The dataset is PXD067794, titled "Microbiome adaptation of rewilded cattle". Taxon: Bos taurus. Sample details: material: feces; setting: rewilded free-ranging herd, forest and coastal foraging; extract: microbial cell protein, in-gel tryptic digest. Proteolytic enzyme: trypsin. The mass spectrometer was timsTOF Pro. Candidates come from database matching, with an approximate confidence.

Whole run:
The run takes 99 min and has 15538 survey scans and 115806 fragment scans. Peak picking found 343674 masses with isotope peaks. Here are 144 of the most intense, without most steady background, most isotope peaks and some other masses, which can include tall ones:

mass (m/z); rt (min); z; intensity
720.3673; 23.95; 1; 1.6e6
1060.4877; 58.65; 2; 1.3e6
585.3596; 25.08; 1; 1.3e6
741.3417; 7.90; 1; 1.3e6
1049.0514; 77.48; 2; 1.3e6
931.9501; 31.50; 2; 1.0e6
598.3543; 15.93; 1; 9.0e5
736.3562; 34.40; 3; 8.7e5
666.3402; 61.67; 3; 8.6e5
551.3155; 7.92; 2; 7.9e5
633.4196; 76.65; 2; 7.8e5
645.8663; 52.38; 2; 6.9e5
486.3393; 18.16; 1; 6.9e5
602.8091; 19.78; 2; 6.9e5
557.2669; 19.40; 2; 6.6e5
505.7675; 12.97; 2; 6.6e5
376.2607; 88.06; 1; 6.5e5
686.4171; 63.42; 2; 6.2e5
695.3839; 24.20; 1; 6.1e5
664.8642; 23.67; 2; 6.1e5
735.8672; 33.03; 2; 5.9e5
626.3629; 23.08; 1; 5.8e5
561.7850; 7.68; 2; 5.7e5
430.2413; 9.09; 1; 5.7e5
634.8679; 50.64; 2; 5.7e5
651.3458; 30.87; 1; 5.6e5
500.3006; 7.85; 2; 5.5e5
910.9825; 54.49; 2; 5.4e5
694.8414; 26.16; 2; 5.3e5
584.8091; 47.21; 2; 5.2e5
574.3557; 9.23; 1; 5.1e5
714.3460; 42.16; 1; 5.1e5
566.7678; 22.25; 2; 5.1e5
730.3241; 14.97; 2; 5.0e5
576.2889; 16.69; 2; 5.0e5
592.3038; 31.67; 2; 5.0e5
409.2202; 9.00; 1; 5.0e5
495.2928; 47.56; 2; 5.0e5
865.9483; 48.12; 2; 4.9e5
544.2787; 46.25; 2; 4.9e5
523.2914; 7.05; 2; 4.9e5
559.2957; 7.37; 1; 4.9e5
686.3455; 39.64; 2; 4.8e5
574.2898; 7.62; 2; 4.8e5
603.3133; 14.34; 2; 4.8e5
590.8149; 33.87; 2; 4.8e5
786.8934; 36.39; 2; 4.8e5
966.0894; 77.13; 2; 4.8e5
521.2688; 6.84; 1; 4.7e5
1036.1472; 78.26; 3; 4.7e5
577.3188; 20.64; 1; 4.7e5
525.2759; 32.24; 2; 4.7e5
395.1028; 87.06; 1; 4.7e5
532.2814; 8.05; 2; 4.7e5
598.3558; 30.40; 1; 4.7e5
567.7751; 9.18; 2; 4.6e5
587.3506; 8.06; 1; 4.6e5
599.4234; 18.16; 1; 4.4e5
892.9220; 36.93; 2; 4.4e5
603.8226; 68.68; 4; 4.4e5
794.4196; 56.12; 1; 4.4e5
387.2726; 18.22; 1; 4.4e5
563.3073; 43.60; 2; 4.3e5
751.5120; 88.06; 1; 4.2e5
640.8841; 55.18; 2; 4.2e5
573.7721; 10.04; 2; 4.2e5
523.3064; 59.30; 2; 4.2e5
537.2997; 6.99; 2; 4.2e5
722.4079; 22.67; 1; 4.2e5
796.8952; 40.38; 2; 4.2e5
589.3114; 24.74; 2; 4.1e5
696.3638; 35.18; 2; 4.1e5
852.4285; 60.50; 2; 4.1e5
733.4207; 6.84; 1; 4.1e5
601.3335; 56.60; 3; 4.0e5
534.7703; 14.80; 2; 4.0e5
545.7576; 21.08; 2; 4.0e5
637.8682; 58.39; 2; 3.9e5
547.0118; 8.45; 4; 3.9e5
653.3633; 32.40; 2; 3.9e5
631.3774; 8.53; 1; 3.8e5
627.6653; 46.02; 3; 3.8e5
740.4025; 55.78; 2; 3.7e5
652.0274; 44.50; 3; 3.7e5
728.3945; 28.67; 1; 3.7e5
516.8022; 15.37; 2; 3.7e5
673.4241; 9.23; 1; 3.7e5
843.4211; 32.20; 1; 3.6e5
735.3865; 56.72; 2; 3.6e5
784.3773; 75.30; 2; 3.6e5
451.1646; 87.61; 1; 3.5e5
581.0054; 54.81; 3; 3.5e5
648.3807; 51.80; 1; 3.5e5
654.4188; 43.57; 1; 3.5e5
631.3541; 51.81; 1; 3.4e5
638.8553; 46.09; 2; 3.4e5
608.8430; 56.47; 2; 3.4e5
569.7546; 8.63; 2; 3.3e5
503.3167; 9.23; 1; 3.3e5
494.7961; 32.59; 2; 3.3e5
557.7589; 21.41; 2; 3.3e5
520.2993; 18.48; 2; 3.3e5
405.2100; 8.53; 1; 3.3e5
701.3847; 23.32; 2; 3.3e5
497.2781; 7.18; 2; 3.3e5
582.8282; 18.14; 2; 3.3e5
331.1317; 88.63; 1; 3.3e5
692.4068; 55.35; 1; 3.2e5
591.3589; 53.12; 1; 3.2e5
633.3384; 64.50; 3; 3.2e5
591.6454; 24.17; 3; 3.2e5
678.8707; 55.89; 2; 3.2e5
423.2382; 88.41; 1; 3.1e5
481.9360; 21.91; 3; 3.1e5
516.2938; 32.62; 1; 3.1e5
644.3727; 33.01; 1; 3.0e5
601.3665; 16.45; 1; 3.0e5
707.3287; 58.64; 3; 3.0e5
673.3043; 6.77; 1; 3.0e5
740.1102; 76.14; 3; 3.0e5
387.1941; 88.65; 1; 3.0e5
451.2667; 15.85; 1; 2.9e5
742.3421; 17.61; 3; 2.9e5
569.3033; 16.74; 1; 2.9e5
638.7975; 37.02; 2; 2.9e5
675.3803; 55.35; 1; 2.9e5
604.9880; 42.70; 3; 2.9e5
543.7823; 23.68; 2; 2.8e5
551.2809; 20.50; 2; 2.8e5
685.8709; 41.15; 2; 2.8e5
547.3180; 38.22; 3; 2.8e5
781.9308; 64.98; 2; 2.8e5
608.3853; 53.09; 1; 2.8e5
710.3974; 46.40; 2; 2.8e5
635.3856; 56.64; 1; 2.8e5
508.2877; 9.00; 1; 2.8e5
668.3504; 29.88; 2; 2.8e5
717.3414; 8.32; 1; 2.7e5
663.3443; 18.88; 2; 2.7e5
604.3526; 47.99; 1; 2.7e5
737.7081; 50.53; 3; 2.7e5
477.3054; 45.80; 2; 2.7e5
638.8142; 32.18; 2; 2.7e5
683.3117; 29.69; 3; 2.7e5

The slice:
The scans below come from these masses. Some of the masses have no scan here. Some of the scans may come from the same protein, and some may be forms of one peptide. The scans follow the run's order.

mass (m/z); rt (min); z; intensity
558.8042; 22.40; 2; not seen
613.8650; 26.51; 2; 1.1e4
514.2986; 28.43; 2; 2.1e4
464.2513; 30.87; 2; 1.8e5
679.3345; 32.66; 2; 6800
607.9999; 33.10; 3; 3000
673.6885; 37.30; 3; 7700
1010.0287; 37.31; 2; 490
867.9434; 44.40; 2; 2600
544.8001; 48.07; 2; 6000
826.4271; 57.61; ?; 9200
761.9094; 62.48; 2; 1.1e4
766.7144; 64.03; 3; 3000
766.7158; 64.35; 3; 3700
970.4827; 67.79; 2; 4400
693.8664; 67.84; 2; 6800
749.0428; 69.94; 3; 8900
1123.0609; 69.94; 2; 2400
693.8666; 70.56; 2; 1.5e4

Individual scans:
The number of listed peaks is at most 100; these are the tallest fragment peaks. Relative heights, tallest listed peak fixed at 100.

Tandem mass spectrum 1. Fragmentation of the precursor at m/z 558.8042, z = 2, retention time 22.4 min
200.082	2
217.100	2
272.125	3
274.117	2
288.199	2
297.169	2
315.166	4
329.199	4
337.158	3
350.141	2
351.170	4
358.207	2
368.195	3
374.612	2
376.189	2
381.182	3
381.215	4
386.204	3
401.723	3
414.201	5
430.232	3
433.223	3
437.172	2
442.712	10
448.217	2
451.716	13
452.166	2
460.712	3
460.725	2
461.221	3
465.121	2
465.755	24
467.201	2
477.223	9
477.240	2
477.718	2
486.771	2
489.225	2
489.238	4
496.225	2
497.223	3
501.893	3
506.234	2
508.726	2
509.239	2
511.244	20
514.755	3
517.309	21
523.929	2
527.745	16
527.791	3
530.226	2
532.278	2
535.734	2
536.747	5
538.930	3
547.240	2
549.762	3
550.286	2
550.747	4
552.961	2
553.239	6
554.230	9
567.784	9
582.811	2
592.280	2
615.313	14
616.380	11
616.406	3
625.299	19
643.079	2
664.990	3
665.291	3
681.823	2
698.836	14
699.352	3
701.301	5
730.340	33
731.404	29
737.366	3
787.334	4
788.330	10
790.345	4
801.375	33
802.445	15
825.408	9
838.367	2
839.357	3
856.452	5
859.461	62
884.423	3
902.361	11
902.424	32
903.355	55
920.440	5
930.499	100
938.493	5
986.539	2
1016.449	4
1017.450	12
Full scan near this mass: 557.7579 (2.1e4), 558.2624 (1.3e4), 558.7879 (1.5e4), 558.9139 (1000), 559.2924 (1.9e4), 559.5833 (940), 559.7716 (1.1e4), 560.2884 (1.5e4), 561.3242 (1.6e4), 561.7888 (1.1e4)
Annotation:
- y2, 288.20
- b4, 315.17
- a5, 358.21
- b5-H2O, 368.20
- b5, 386.20
- y7++, 401.72
- int ADVQ, 414.20
- y8++, 430.23
- y9++, 465.76
- y4, 517.31
- prec-NH3++, 550.29
- y5, 616.38
- y6, 731.40
- y7, 802.45
- y8, 859.46
- y9, 930.50
Putative peptide: SVAGADVQTLR
Certainty: confident, 99%

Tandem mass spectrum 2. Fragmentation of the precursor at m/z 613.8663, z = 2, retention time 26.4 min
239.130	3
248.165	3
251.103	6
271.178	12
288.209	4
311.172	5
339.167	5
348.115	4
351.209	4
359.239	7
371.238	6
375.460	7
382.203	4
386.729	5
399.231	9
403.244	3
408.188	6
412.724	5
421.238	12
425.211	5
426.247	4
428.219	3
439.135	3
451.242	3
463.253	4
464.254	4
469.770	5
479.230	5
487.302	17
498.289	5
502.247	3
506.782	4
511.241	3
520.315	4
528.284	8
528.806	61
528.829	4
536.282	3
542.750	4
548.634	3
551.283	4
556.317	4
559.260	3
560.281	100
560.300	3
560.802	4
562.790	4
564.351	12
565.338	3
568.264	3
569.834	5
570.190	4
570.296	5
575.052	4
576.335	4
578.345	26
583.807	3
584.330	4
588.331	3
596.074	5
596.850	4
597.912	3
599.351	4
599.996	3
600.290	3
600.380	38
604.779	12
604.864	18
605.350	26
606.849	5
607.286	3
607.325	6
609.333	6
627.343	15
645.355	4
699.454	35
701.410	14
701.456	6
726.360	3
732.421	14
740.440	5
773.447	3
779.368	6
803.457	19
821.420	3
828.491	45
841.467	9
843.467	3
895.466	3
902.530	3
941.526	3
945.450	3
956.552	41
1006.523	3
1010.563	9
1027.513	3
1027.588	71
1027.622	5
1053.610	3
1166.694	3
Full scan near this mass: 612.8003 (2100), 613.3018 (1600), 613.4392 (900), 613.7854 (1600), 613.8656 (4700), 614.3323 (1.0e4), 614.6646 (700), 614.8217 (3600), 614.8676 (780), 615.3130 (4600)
Annotation:
- b3, 271.18
- y3, 359.24
- a4, 371.24
- b4-NH3, 382.20
- b4, 399.23
- y8-H2O++, 469.77
- y4, 487.30
- b5-NH3, 511.24
- b5, 528.28
- y10-NH3++, 569.83
- y10++, 578.35
- a6, 599.35
- y5, 600.38
- prec-H2O++, 604.86
- prec-NH3++, 605.35
- b6-H2O, 609.33
- b6, 627.34
- y6, 699.45
- b7, 740.44
- y7, 828.49
- y8, 956.55
- y9-NH3, 1010.56
- y9, 1027.59
Putative peptide: AKAQEVLQAIR
Certainty: confident, 99%

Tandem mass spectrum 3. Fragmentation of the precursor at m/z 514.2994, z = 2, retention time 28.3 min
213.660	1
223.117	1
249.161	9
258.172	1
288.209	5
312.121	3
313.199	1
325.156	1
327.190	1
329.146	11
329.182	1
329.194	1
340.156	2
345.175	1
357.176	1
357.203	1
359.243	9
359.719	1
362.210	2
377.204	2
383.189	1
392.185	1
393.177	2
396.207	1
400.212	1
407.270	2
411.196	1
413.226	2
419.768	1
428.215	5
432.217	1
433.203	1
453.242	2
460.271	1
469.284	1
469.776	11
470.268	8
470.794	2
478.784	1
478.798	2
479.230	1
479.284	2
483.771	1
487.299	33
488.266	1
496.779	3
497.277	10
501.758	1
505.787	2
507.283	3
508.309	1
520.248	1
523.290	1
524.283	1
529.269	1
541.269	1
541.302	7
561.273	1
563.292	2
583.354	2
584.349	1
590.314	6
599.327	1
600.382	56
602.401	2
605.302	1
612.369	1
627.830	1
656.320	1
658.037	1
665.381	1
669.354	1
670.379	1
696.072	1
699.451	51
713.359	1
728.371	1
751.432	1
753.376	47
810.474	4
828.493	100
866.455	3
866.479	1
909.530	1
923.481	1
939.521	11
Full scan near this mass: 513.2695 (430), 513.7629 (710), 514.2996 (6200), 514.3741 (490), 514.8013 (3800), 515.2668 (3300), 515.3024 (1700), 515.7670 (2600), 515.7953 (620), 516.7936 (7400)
Compared with scan 2, the neutral mass is about 199.13 Da lighter. Recurring here: that scan's y3, y4, y5, y6 and y7. Moved by the same mass, divided by the ion's charge: that scan's b5 to 329.15 (b3 here), b6 to 428.22 (b4 here), b7 to 541.30 (b5 here), y10++ to 478.78 (y8++ here).
Annotation:
- y2, 288.21
- b3-NH3, 312.12
- b3, 329.15
- int QEV, 357.18
- y3, 359.24
- b4, 428.22
- y8-H2O++, 469.78
- y4-NH3, 470.27
- y8++, 478.78
- y4, 487.30
- prec-NH3++, 505.79
- b5-H2O, 523.29
- b5, 541.30
- y5-NH3, 583.35
- y5, 600.38
- b6, 669.35
- y6, 699.45
- y7-H2O, 810.47
- y7, 828.49
- y8-NH3, 939.52
Putative peptide: AQEVLQAIR
Certainty: confident, 99%

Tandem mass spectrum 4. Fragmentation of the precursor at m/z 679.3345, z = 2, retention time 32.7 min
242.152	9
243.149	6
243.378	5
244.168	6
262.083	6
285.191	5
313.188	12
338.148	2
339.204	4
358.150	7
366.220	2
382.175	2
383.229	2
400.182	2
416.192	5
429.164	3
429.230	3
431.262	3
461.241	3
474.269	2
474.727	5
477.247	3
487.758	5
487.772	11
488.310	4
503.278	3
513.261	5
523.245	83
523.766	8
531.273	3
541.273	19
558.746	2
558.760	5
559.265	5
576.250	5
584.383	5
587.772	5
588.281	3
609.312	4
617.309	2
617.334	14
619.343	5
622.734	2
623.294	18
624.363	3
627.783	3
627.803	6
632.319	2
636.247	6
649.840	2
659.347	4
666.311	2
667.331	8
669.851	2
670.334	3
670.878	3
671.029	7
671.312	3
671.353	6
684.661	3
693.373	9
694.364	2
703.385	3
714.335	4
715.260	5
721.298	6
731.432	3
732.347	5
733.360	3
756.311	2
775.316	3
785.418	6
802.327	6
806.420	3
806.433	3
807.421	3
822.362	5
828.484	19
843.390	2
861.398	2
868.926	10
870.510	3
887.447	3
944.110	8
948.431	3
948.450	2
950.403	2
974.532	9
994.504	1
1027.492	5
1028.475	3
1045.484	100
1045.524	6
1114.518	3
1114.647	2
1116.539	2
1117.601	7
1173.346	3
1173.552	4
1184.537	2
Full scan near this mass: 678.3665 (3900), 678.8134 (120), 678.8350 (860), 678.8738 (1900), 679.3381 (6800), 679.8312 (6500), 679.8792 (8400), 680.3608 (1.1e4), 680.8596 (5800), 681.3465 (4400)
Annotation:
- b3, 242.15
- y2, 244.17
- a4, 285.19
- b4, 313.19
- int PSED, 429.16
- y8++, 474.73
- y9++, 523.25
- y10++, 558.76
- y10++ 13C, 559.27
- y5, 617.33
- prec-H2O++, 670.33
- y6-H2O, 714.34
- y6, 732.35
- y7-H2O, 843.39
- y7, 861.40
- y8, 948.43
- b10-NH3, 950.40
- y9-H2O, 1027.49
- y9-NH3, 1028.48
- y9, 1045.48
- b11, 1114.52
- y10, 1116.54
- y11, 1173.55
Putative peptide: LAGAPSEDPQ[+0.9840]FPK
Certainty: probable, 95%

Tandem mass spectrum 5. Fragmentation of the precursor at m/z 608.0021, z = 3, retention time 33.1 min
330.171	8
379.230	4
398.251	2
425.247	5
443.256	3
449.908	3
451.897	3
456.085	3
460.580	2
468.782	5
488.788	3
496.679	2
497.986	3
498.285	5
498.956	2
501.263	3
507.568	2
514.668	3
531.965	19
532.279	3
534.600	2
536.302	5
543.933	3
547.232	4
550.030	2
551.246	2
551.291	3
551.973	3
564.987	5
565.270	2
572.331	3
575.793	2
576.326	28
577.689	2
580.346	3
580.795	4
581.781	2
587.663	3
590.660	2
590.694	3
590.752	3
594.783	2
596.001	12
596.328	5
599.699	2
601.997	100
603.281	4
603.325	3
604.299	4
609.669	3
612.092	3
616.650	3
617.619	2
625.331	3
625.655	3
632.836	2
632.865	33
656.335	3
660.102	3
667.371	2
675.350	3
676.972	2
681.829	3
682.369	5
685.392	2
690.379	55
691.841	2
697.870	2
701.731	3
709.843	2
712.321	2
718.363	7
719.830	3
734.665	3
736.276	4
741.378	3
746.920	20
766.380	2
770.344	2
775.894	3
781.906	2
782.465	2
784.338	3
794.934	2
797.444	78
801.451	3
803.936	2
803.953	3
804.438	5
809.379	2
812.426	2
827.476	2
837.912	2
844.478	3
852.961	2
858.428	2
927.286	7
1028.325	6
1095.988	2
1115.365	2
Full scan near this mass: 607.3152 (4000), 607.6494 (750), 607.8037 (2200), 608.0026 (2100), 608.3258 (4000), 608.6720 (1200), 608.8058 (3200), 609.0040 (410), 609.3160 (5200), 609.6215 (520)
Annotation:
- b3, 330.17
- b4-H2O, 425.25
- b4, 443.26
- y8++, 468.78
- y13+++, 498.29
- y14+++, 531.97
- y15+++, 564.99
- y10++, 576.33
- prec-H2O+++, 602.00
- y11++, 632.87
- y12++, 690.38
- y13++, 746.92
- y7-NH3, 782.47
- y14++, 797.44
Putative peptide: EVTLDLSQHQGIAVRR
Certainty: probable, 90%

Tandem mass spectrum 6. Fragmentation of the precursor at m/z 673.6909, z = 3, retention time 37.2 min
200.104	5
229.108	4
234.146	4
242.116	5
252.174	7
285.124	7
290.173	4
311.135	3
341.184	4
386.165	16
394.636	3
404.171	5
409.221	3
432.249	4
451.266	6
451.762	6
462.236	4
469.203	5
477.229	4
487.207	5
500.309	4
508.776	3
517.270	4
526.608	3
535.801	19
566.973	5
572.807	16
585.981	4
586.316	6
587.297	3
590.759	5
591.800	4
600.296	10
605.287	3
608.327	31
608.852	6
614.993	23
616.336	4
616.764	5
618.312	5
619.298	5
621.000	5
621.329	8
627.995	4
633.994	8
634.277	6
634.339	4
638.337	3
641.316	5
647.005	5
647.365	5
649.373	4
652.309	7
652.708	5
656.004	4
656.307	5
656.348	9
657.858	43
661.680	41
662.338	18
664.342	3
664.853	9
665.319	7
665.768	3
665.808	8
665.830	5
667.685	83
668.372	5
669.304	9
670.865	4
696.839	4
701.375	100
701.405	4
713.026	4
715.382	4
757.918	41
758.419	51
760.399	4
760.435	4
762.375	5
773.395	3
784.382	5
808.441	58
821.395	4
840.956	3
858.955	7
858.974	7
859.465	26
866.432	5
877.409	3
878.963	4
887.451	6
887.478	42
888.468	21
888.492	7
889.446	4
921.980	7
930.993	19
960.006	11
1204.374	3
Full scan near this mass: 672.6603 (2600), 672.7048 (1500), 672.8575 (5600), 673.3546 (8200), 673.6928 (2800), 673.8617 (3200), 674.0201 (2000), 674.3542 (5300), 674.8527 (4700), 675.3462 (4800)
Annotation:
- int AGA, 200.10
- b4-H2O, 285.12
- b5-H2O, 386.17
- y7++, 451.27
- y8++, 508.78
- y10++, 572.81
- b7-H2O, 600.30
- y11++, 608.33
- b7, 618.31
- y18+++, 621.00
- y12++, 657.86
- prec-H2O+++, 667.69
- y13++, 701.38
- y14++, 757.92
- y14++ 13C, 758.42
- y15++, 808.44
- y16++, 858.97
- y17-NH3++, 878.96
- y17++, 887.48
- y18-H2O++, 921.98
- y18++, 930.99
Putative peptide: TGSGTTLSVAGADVQTLRER
Certainty: confident, 99%

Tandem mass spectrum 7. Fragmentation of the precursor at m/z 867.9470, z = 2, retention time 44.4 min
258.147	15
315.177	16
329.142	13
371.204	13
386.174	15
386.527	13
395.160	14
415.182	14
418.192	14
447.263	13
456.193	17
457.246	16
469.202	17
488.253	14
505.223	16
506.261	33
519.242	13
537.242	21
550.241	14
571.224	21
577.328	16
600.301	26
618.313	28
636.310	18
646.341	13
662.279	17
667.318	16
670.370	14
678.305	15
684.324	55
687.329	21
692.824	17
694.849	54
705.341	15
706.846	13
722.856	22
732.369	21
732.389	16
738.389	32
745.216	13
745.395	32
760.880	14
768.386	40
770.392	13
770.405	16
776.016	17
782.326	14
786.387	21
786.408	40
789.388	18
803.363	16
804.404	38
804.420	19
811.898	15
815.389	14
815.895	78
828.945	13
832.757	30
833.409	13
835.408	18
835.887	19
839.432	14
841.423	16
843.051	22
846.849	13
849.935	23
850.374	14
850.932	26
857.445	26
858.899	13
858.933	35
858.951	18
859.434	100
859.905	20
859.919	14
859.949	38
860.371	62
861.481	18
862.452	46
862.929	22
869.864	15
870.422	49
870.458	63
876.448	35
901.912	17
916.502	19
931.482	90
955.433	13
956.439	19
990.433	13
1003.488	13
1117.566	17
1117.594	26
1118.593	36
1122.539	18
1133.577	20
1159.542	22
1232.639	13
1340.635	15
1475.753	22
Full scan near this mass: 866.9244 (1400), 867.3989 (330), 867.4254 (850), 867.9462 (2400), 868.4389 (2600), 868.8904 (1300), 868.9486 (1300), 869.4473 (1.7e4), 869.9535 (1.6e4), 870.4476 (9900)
Annotation:
- int SVA, 258.15
- int ADVQ[+0.9840], 415.18
- y9-H2O++, 457.25
- b6, 505.22
- b7-H2O, 600.30
- b7, 618.31
- b8-H2O, 687.33
- b8, 705.34
- y6, 732.39
- y15++, 745.40
- b9-H2O, 786.41
- b9, 804.40
- b10-H2O, 857.45
- prec-H2O++, 858.95
- prec-NH3++, 859.43
- y9, 931.48
- y11, 1117.59
Putative peptide: TGSGTTLSVAGADVQ[+0.9840]TLR
Certainty: possible, 60%

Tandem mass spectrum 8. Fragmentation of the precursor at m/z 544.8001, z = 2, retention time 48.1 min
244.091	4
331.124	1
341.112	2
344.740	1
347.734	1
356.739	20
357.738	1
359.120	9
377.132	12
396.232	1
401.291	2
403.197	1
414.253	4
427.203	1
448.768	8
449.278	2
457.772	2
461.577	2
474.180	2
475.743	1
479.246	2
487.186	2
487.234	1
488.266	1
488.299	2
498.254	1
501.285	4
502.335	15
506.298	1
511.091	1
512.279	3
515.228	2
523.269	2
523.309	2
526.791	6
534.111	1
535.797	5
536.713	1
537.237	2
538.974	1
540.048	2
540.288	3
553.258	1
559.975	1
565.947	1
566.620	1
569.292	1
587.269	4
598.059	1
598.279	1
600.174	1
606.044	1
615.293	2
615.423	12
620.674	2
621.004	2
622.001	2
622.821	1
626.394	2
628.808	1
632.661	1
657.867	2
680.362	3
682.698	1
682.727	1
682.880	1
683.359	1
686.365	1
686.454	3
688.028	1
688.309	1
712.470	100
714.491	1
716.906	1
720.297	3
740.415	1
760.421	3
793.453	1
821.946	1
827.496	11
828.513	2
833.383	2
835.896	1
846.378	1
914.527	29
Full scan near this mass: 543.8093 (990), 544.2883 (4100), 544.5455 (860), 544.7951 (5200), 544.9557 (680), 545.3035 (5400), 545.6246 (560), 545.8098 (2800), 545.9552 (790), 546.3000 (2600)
Annotation:
- b3-H2O, 244.09
- y6-H2O++, 347.73
- y6++, 356.74
- b4-H2O, 359.12
- b4, 377.13
- y3, 401.29
- y7++, 414.25
- y8-H2O++, 448.77
- y8++, 457.77
- b5, 474.18
- y9++, 501.29
- y4, 502.34
- prec-H2O++, 535.80
- b6, 587.27
- y5, 615.42
- b7, 688.31
- y6, 712.47
- y7, 827.50
- y8, 914.53
Putative peptide: SSSDPLTLLR
Certainty: confident, 99%

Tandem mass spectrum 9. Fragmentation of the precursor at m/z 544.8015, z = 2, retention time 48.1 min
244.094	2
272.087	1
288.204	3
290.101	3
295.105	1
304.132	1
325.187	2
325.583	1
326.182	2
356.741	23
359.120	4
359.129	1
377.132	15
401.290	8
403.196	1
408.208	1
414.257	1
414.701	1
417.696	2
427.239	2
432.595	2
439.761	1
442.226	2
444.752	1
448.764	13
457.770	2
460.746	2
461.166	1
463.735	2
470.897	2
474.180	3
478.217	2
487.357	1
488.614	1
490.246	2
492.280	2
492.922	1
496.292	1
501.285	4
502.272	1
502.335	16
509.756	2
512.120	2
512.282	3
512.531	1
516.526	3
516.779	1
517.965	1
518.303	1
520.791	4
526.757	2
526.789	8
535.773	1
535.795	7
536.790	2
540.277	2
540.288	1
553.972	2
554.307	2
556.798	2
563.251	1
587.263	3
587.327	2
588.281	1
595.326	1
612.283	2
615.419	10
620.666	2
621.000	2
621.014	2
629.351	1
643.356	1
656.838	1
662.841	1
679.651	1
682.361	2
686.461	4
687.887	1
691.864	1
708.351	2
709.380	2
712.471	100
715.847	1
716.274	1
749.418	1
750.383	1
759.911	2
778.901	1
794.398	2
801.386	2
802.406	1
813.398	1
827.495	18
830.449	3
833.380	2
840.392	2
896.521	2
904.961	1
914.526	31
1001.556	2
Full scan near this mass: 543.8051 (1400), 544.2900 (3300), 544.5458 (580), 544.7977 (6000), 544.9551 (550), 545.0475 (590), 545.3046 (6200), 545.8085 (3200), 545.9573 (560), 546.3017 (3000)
Same precursor as scan 8 and at about the same time. Recurring here: scan 8's y5, y6, y6++, y7, y7++, y8, y8++ and y9++.
Annotation:
- b3-H2O, 244.09
- y2, 288.20
- y6++, 356.74
- b4-H2O, 359.12
- b4, 377.13
- y3, 401.29
- y7++, 414.26
- y8-H2O++, 448.76
- y8++, 457.77
- b5, 474.18
- y9-H2O++, 492.28
- y9++, 501.29
- y4, 502.34
- prec-H2O++, 535.80
- b6, 587.26
- y5, 615.42
- y6, 712.47
- b8, 801.39
- y7, 827.50
- y8-H2O, 896.52
- y8, 914.53
- y9, 1001.56
Putative peptide: SSSDPLTLLR
Certainty: confident, 99%

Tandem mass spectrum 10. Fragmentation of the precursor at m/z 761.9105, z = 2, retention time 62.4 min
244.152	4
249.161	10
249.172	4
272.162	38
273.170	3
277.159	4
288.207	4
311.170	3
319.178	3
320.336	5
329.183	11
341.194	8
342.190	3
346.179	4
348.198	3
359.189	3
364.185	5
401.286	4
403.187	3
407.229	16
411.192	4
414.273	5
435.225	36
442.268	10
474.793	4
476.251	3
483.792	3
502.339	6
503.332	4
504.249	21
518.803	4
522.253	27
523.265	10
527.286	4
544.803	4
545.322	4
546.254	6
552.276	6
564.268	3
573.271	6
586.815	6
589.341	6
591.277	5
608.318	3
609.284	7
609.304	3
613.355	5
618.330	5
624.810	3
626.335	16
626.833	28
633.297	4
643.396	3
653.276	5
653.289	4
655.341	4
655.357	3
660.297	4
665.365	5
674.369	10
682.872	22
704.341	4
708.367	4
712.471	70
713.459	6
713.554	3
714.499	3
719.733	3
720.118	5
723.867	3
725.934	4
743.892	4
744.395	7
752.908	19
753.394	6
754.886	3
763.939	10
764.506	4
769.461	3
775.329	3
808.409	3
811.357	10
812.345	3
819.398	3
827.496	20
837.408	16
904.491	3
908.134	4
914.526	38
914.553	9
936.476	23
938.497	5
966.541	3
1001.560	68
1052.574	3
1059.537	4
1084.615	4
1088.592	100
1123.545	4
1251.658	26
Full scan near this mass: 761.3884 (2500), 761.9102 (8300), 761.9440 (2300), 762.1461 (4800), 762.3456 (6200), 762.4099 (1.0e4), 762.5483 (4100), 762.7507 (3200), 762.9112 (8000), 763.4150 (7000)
Relative to scan 9, this peptide measures about 434.22 Da heavier. The peaks in common include that scan's y2, y3, y4, y6, y7, y8 and y9. Moved by the same mass: that scan's b4 to 811.36 (b8 here).
Annotation:
- b3, 272.16
- y2, 288.21
- int LYS, 364.19
- y3, 401.29
- a4, 407.23
- b4, 435.23
- y4, 502.34
- b5-H2O, 504.25
- b5, 522.25
- y10++, 544.80
- b6-H2O, 591.28
- b6, 609.28
- y11++, 626.34
- y12-NH3++, 674.37
- y12++, 682.87
- y6, 712.47
- prec-H2O++, 752.91
- prec-NH3++, 753.39
- b8, 811.36
- y7, 827.50
- y8, 914.53
- y9, 1001.56
- y10, 1088.59
- y11, 1251.66
Putative peptide: SALYSSSDPLTLLR
Certainty: confident, 99%

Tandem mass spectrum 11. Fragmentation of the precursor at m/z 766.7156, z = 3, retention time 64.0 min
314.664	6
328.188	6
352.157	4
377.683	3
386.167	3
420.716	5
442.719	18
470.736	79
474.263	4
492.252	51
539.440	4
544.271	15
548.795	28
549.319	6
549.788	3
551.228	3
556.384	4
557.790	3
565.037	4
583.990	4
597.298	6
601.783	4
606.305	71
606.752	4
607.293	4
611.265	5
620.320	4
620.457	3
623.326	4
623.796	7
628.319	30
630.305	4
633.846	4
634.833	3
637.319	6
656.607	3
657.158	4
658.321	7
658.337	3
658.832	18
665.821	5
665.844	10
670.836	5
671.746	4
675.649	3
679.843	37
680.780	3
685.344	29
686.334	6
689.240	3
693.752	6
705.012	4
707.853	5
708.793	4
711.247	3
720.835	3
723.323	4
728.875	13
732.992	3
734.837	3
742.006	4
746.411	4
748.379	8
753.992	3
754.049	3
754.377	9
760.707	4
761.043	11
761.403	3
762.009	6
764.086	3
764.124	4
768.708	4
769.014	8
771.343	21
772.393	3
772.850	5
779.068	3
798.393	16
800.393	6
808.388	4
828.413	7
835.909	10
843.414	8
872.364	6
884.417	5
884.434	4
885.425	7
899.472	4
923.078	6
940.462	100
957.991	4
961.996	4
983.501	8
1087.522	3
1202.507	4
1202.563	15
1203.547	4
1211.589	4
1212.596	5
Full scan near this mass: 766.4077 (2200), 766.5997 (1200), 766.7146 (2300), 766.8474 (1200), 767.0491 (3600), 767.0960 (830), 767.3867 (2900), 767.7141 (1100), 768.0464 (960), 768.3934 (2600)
Annotation:
- y5++, 314.66
- int VLD, 328.19
- b7++, 386.17
- b8++, 442.72
- y9++, 470.74
- b9++, 492.25
- y10++, 544.27
- b10++, 548.80
- b11-H2O++, 597.30
- y11++, 601.78
- b11++, 606.31
- y5, 628.32
- y12++, 658.32
- b12-H2O++, 670.84
- b12++, 679.84
- y6, 685.34
- y13++, 707.85
- prec-H2O+++, 760.71
- prec-NH3+++, 761.04
- b7, 771.34
- b15-H2O++, 798.39
- b16++, 835.91
- y8, 843.41
- b8, 884.43
- y9, 940.46
- b9, 983.50
- y10, 1087.52
- y11, 1202.56
- b11, 1211.59
- b11 13C, 1212.60
Putative peptide: THFSPSNIVLDFPSAGP[+15.9949]GPWR
Certainty: unlikely, 20%
Other candidates: THFSPSNIVLDFPSAGPGPW[+15.9949]R - unlikely, 15%

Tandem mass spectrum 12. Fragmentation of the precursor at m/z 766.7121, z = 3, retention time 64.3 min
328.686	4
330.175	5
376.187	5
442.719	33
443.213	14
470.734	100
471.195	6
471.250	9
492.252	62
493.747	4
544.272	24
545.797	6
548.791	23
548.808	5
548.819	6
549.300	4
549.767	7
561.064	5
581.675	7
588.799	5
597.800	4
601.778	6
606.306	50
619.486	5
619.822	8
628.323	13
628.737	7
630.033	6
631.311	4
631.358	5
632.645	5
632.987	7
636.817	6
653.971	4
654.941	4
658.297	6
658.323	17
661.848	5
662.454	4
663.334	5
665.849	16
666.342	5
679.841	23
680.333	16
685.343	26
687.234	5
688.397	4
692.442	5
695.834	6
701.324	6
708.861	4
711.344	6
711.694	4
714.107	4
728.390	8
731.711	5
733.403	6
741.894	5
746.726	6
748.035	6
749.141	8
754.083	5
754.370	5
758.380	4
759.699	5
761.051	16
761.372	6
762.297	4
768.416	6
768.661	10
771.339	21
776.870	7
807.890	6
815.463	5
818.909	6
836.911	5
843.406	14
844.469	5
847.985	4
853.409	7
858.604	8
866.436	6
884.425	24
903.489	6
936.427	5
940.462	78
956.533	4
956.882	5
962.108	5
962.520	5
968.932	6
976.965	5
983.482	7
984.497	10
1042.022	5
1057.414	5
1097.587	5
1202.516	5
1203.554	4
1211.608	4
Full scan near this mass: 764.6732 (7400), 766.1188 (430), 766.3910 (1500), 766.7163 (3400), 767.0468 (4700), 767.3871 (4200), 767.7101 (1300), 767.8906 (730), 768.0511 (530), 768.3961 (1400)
Annotation:
- int LDF, 376.19
- b8++, 442.72
- y9++, 470.73
- b9++, 492.25
- y10++, 544.27
- b10++, 548.79
- b11-NH3++, 597.80
- y11++, 601.78
- b11++, 606.31
- y5, 628.32
- y12++, 658.32
- b12++, 679.84
- y6, 685.34
- prec-NH3+++, 761.05
- b7, 771.34
- y8, 843.41
- b8, 884.43
- y9, 940.46
- b9, 983.48
- b11, 1211.61
Putative peptide: THFSPSNIVLDFPSAGP[+15.9949]GPWR
Certainty: unlikely, 20%
Other candidates: THFSPSNIVLDFPSAGPGPW[+15.9949]R - unlikely, 15%

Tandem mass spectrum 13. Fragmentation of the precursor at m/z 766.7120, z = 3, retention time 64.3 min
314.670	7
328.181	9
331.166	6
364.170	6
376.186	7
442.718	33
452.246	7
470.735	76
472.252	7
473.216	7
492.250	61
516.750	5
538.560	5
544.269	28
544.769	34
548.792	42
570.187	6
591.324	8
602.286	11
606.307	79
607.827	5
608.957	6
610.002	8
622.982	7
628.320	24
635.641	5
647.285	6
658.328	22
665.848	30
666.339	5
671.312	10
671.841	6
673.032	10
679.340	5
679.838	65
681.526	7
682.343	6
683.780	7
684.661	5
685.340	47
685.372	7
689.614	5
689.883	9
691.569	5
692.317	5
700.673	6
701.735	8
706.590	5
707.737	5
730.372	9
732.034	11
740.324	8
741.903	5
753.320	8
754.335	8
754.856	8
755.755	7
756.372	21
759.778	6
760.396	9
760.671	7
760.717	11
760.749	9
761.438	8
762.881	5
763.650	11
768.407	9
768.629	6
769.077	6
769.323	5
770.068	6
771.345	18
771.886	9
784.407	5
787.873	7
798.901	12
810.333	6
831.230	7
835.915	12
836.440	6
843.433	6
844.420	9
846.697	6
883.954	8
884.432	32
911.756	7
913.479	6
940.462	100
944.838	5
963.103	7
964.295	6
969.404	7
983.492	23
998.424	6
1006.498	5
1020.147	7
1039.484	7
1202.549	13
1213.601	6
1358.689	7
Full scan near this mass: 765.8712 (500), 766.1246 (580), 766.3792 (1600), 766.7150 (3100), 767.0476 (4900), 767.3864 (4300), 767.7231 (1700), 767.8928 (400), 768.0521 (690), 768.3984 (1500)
Annotation:
- y5++, 314.67
- int LDF, 376.19
- b8++, 442.72
- y9++, 470.74
- b4, 473.22
- b9++, 492.25
- y10++, 544.27
- y10++ 13C, 544.77
- b10++, 548.79
- b11++, 606.31
- y5, 628.32
- y12++, 658.33
- b12++, 679.84
- y6, 685.34
- b7-H2O, 753.32
- y7, 756.37
- prec-H2O+++, 760.72
- b14-H2O++, 762.88
- b7, 771.35
- b14++, 771.89
- b15-NH3++, 798.90
- b16++, 835.92
- b8, 884.43
- y17++, 913.48
- y9, 940.46
- b9, 983.49
- y11, 1202.55
- b12, 1358.69
Putative peptide: THFSPSNIVLDFPSAGP[+15.9949]GPWR
Certainty: possible, 40%
Other candidates: THFSPSNIVLDFPSAGPGPW[+15.9949]R - unlikely, 30%

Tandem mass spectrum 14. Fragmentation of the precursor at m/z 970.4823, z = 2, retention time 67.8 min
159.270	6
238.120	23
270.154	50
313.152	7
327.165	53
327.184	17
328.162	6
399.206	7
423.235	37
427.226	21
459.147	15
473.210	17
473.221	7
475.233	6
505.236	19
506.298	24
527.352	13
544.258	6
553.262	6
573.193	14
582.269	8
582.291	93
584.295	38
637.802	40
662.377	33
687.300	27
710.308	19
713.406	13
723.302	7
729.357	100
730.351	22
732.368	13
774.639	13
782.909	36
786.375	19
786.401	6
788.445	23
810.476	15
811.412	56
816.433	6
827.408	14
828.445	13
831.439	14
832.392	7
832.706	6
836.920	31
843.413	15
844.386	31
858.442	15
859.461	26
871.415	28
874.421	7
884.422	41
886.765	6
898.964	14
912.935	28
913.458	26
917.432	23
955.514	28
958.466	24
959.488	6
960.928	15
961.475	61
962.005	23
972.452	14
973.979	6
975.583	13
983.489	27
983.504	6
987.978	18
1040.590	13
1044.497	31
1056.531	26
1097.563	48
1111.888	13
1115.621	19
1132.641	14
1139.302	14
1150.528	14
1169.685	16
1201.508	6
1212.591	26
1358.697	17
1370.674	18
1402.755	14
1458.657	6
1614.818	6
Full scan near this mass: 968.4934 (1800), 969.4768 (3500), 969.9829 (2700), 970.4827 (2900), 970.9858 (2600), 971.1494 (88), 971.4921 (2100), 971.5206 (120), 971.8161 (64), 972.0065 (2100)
Annotation:
- y4, 327.17
- b4, 473.21
- y7, 582.29
- y8, 729.36
- b16-NH3++, 827.41
- y9, 844.39
- b8, 884.42
- b18++, 912.94
- prec-H2O++, 961.48
- b9, 983.49
- y11, 1056.53
- b12, 1358.70
- y14, 1370.67
Putative peptide: THFSPSNIVLDFPSAGPGP
Certainty: confident, 99%

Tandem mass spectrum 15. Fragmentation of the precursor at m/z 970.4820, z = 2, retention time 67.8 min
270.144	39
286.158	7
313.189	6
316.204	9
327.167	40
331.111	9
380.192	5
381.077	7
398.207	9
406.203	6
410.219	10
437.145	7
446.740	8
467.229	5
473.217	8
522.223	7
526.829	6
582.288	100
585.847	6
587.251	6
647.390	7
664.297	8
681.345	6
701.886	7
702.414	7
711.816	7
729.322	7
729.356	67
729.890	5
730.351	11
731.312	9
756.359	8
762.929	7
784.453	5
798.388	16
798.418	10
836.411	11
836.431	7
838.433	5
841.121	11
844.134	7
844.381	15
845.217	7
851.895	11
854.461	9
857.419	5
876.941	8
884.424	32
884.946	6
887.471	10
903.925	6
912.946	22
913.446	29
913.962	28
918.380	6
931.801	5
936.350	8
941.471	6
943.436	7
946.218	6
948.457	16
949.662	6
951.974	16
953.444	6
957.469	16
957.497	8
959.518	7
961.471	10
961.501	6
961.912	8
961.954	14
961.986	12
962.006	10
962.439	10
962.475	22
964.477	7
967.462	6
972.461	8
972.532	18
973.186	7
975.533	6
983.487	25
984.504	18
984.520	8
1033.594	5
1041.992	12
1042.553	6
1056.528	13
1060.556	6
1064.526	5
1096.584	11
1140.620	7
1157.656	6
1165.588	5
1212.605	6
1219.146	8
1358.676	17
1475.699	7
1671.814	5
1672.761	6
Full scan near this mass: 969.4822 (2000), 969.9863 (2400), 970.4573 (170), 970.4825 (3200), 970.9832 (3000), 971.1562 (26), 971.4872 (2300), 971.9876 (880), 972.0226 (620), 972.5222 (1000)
Same precursor as scan 14 and at about the same time. Shared peaks include scan 14's b9, b12, b18++, y4, y7, y8, y9 and y11.
Annotation:
- y3, 270.14
- y4, 327.17
- y5, 398.21
- y6-H2O, 467.23
- b4, 473.22
- y7, 582.29
- y8, 729.36
- b15-H2O++, 798.39
- y9, 844.38
- b8, 884.42
- b18++, 912.95
- b18++ 13C, 913.45
- y10, 957.47
- prec-H2O++, 961.47
- prec-NH3++, 961.95
- b9, 983.49
- y11, 1056.53
- b10, 1096.58
- b12, 1358.68
Putative peptide: THFSPSNIVLDFPSAGPGP
Certainty: confident, 99%

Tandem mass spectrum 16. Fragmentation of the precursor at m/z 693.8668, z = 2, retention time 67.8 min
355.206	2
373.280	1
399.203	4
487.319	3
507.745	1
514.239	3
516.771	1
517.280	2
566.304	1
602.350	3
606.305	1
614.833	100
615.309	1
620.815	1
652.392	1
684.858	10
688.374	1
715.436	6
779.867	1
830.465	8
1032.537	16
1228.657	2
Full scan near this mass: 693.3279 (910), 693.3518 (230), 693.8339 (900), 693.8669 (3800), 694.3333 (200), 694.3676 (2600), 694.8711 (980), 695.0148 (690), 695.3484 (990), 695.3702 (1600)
Annotation:
- y3, 373.28
- int PVW[+15.9949], 399.20
- y4, 487.32
- y8++, 516.77
- y9++, 566.30
- y5, 602.35
- y10++, 614.83
- prec-H2O++, 684.86
- y6, 715.44
- y7, 830.47
- y8, 1032.54
- y10, 1228.66
Putative peptide: GTPVW[+15.9949]DLDNILK
Certainty: probable, 90%

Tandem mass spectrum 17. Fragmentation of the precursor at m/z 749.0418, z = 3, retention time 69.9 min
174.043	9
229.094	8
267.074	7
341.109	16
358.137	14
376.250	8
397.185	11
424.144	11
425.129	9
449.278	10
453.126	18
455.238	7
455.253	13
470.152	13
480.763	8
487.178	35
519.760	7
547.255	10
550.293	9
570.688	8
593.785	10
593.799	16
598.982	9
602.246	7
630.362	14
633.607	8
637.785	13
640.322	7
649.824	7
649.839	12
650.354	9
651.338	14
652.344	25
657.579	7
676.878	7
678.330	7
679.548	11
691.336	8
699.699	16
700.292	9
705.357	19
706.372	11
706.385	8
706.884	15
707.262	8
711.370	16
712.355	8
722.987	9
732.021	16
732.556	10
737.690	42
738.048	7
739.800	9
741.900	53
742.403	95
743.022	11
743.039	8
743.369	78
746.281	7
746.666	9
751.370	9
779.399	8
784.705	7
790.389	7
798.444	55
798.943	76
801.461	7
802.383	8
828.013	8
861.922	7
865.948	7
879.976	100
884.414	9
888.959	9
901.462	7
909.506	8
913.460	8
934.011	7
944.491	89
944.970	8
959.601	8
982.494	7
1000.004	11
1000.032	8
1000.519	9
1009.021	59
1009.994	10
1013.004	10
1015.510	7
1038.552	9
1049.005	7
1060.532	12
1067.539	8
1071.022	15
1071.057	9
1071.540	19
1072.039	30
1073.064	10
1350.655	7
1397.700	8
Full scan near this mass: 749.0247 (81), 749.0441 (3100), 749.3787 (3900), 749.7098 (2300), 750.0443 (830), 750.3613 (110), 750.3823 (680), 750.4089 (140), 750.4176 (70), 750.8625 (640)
Annotation:
- b2, 229.09
- b3-NH3, 341.11
- b3, 358.14
- y8++, 455.24
- b4-NH3, 470.15
- b4, 487.18
- y9++, 519.76
- y11++, 649.84
- y6, 652.34
- y12++, 706.39
- y13++, 741.90
- y13++ 13C, 742.40
- prec-H2O+++, 743.04
- prec-NH3+++, 743.37
- y14++, 798.44
- y14++ 13C, 798.94
- y15++, 879.98
- y16++, 944.49
- y17-H2O++, 1000.00
- y17-NH3++, 1000.52
- y17++, 1009.02
- b9, 1060.53
Putative peptide: NNEEYLALIFEKEGSYLGR
Certainty: confident, 99%

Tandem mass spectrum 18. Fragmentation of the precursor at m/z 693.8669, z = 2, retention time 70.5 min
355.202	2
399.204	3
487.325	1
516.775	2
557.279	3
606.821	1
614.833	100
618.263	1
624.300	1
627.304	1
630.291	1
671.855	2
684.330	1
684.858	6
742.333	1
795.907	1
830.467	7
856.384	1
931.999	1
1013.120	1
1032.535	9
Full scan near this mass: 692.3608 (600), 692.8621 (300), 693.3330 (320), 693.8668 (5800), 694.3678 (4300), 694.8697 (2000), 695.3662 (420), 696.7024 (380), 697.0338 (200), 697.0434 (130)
Annotation:
- b4, 355.20
- int PVW[+15.9949], 399.20
- y4, 487.33
- y8++, 516.78
- b5, 557.28
- y10++, 614.83
- prec-H2O++, 684.86
- y7, 830.47
- y8, 1032.54
Putative peptide: GTPVW[+15.9949]DLDNILK
Certainty: possible, 40%

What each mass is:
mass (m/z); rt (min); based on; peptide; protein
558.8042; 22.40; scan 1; SVAGADVQTLR; QSOX1
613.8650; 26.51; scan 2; AKAQEVLQAIR; QSOX1
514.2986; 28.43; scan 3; AQEVLQAIR; QSOX1
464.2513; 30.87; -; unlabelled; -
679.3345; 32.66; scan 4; LAGAPSEDPQ[+0.9840]FPK; QSOX1
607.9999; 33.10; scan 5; EVTLDLSQHQGIAVRR; QSOX1
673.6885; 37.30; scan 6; TGSGTTLSVAGADVQTLRER; QSOX1
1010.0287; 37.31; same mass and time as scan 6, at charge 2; TGSGTTLSVAGADVQTLRER; QSOX1
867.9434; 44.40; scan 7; TGSGTTLSVAGADVQ[+0.9840]TLR (uncertain); QSOX1, if the peptide is right
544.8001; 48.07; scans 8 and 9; SSSDPLTLLR; QSOX1
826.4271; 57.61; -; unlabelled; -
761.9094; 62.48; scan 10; SALYSSSDPLTLLR; QSOX1
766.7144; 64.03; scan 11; THFSPSNIVLDFPSAGP[+15.9949]GPWR (only a guess); QSOX1, if the peptide is right
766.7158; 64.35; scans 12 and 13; THFSPSNIVLDFPSAGP[+15.9949]GPWR (only a guess); QSOX1, if the peptide is right
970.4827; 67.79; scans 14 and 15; THFSPSNIVLDFPSAGPGP; QSOX1
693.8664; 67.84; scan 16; GTPVW[+15.9949]DLDNILK; QSOX1
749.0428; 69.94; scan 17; NNEEYLALIFEKEGSYLGR; QSOX1
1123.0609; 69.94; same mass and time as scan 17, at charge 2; NNEEYLALIFEKEGSYLGR; QSOX1
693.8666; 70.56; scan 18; GTPVW[+15.9949]DLDNILK (only a guess); QSOX1, if the peptide is right

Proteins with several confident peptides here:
- Scans 1, 2, 3, 4, 5, 6, 8, 9, 10, 14, 15, 16 and 17: 11 peptides of Sulfhydryl oxidase (QSOX1, F1MM32). These scans cover residues 34-47, 131-150, 184-218, 431-441, 489-501, 519-530 and 534-552 of its 750 residues. Scans 7, 11, 12, 13 and 18 may belong here too.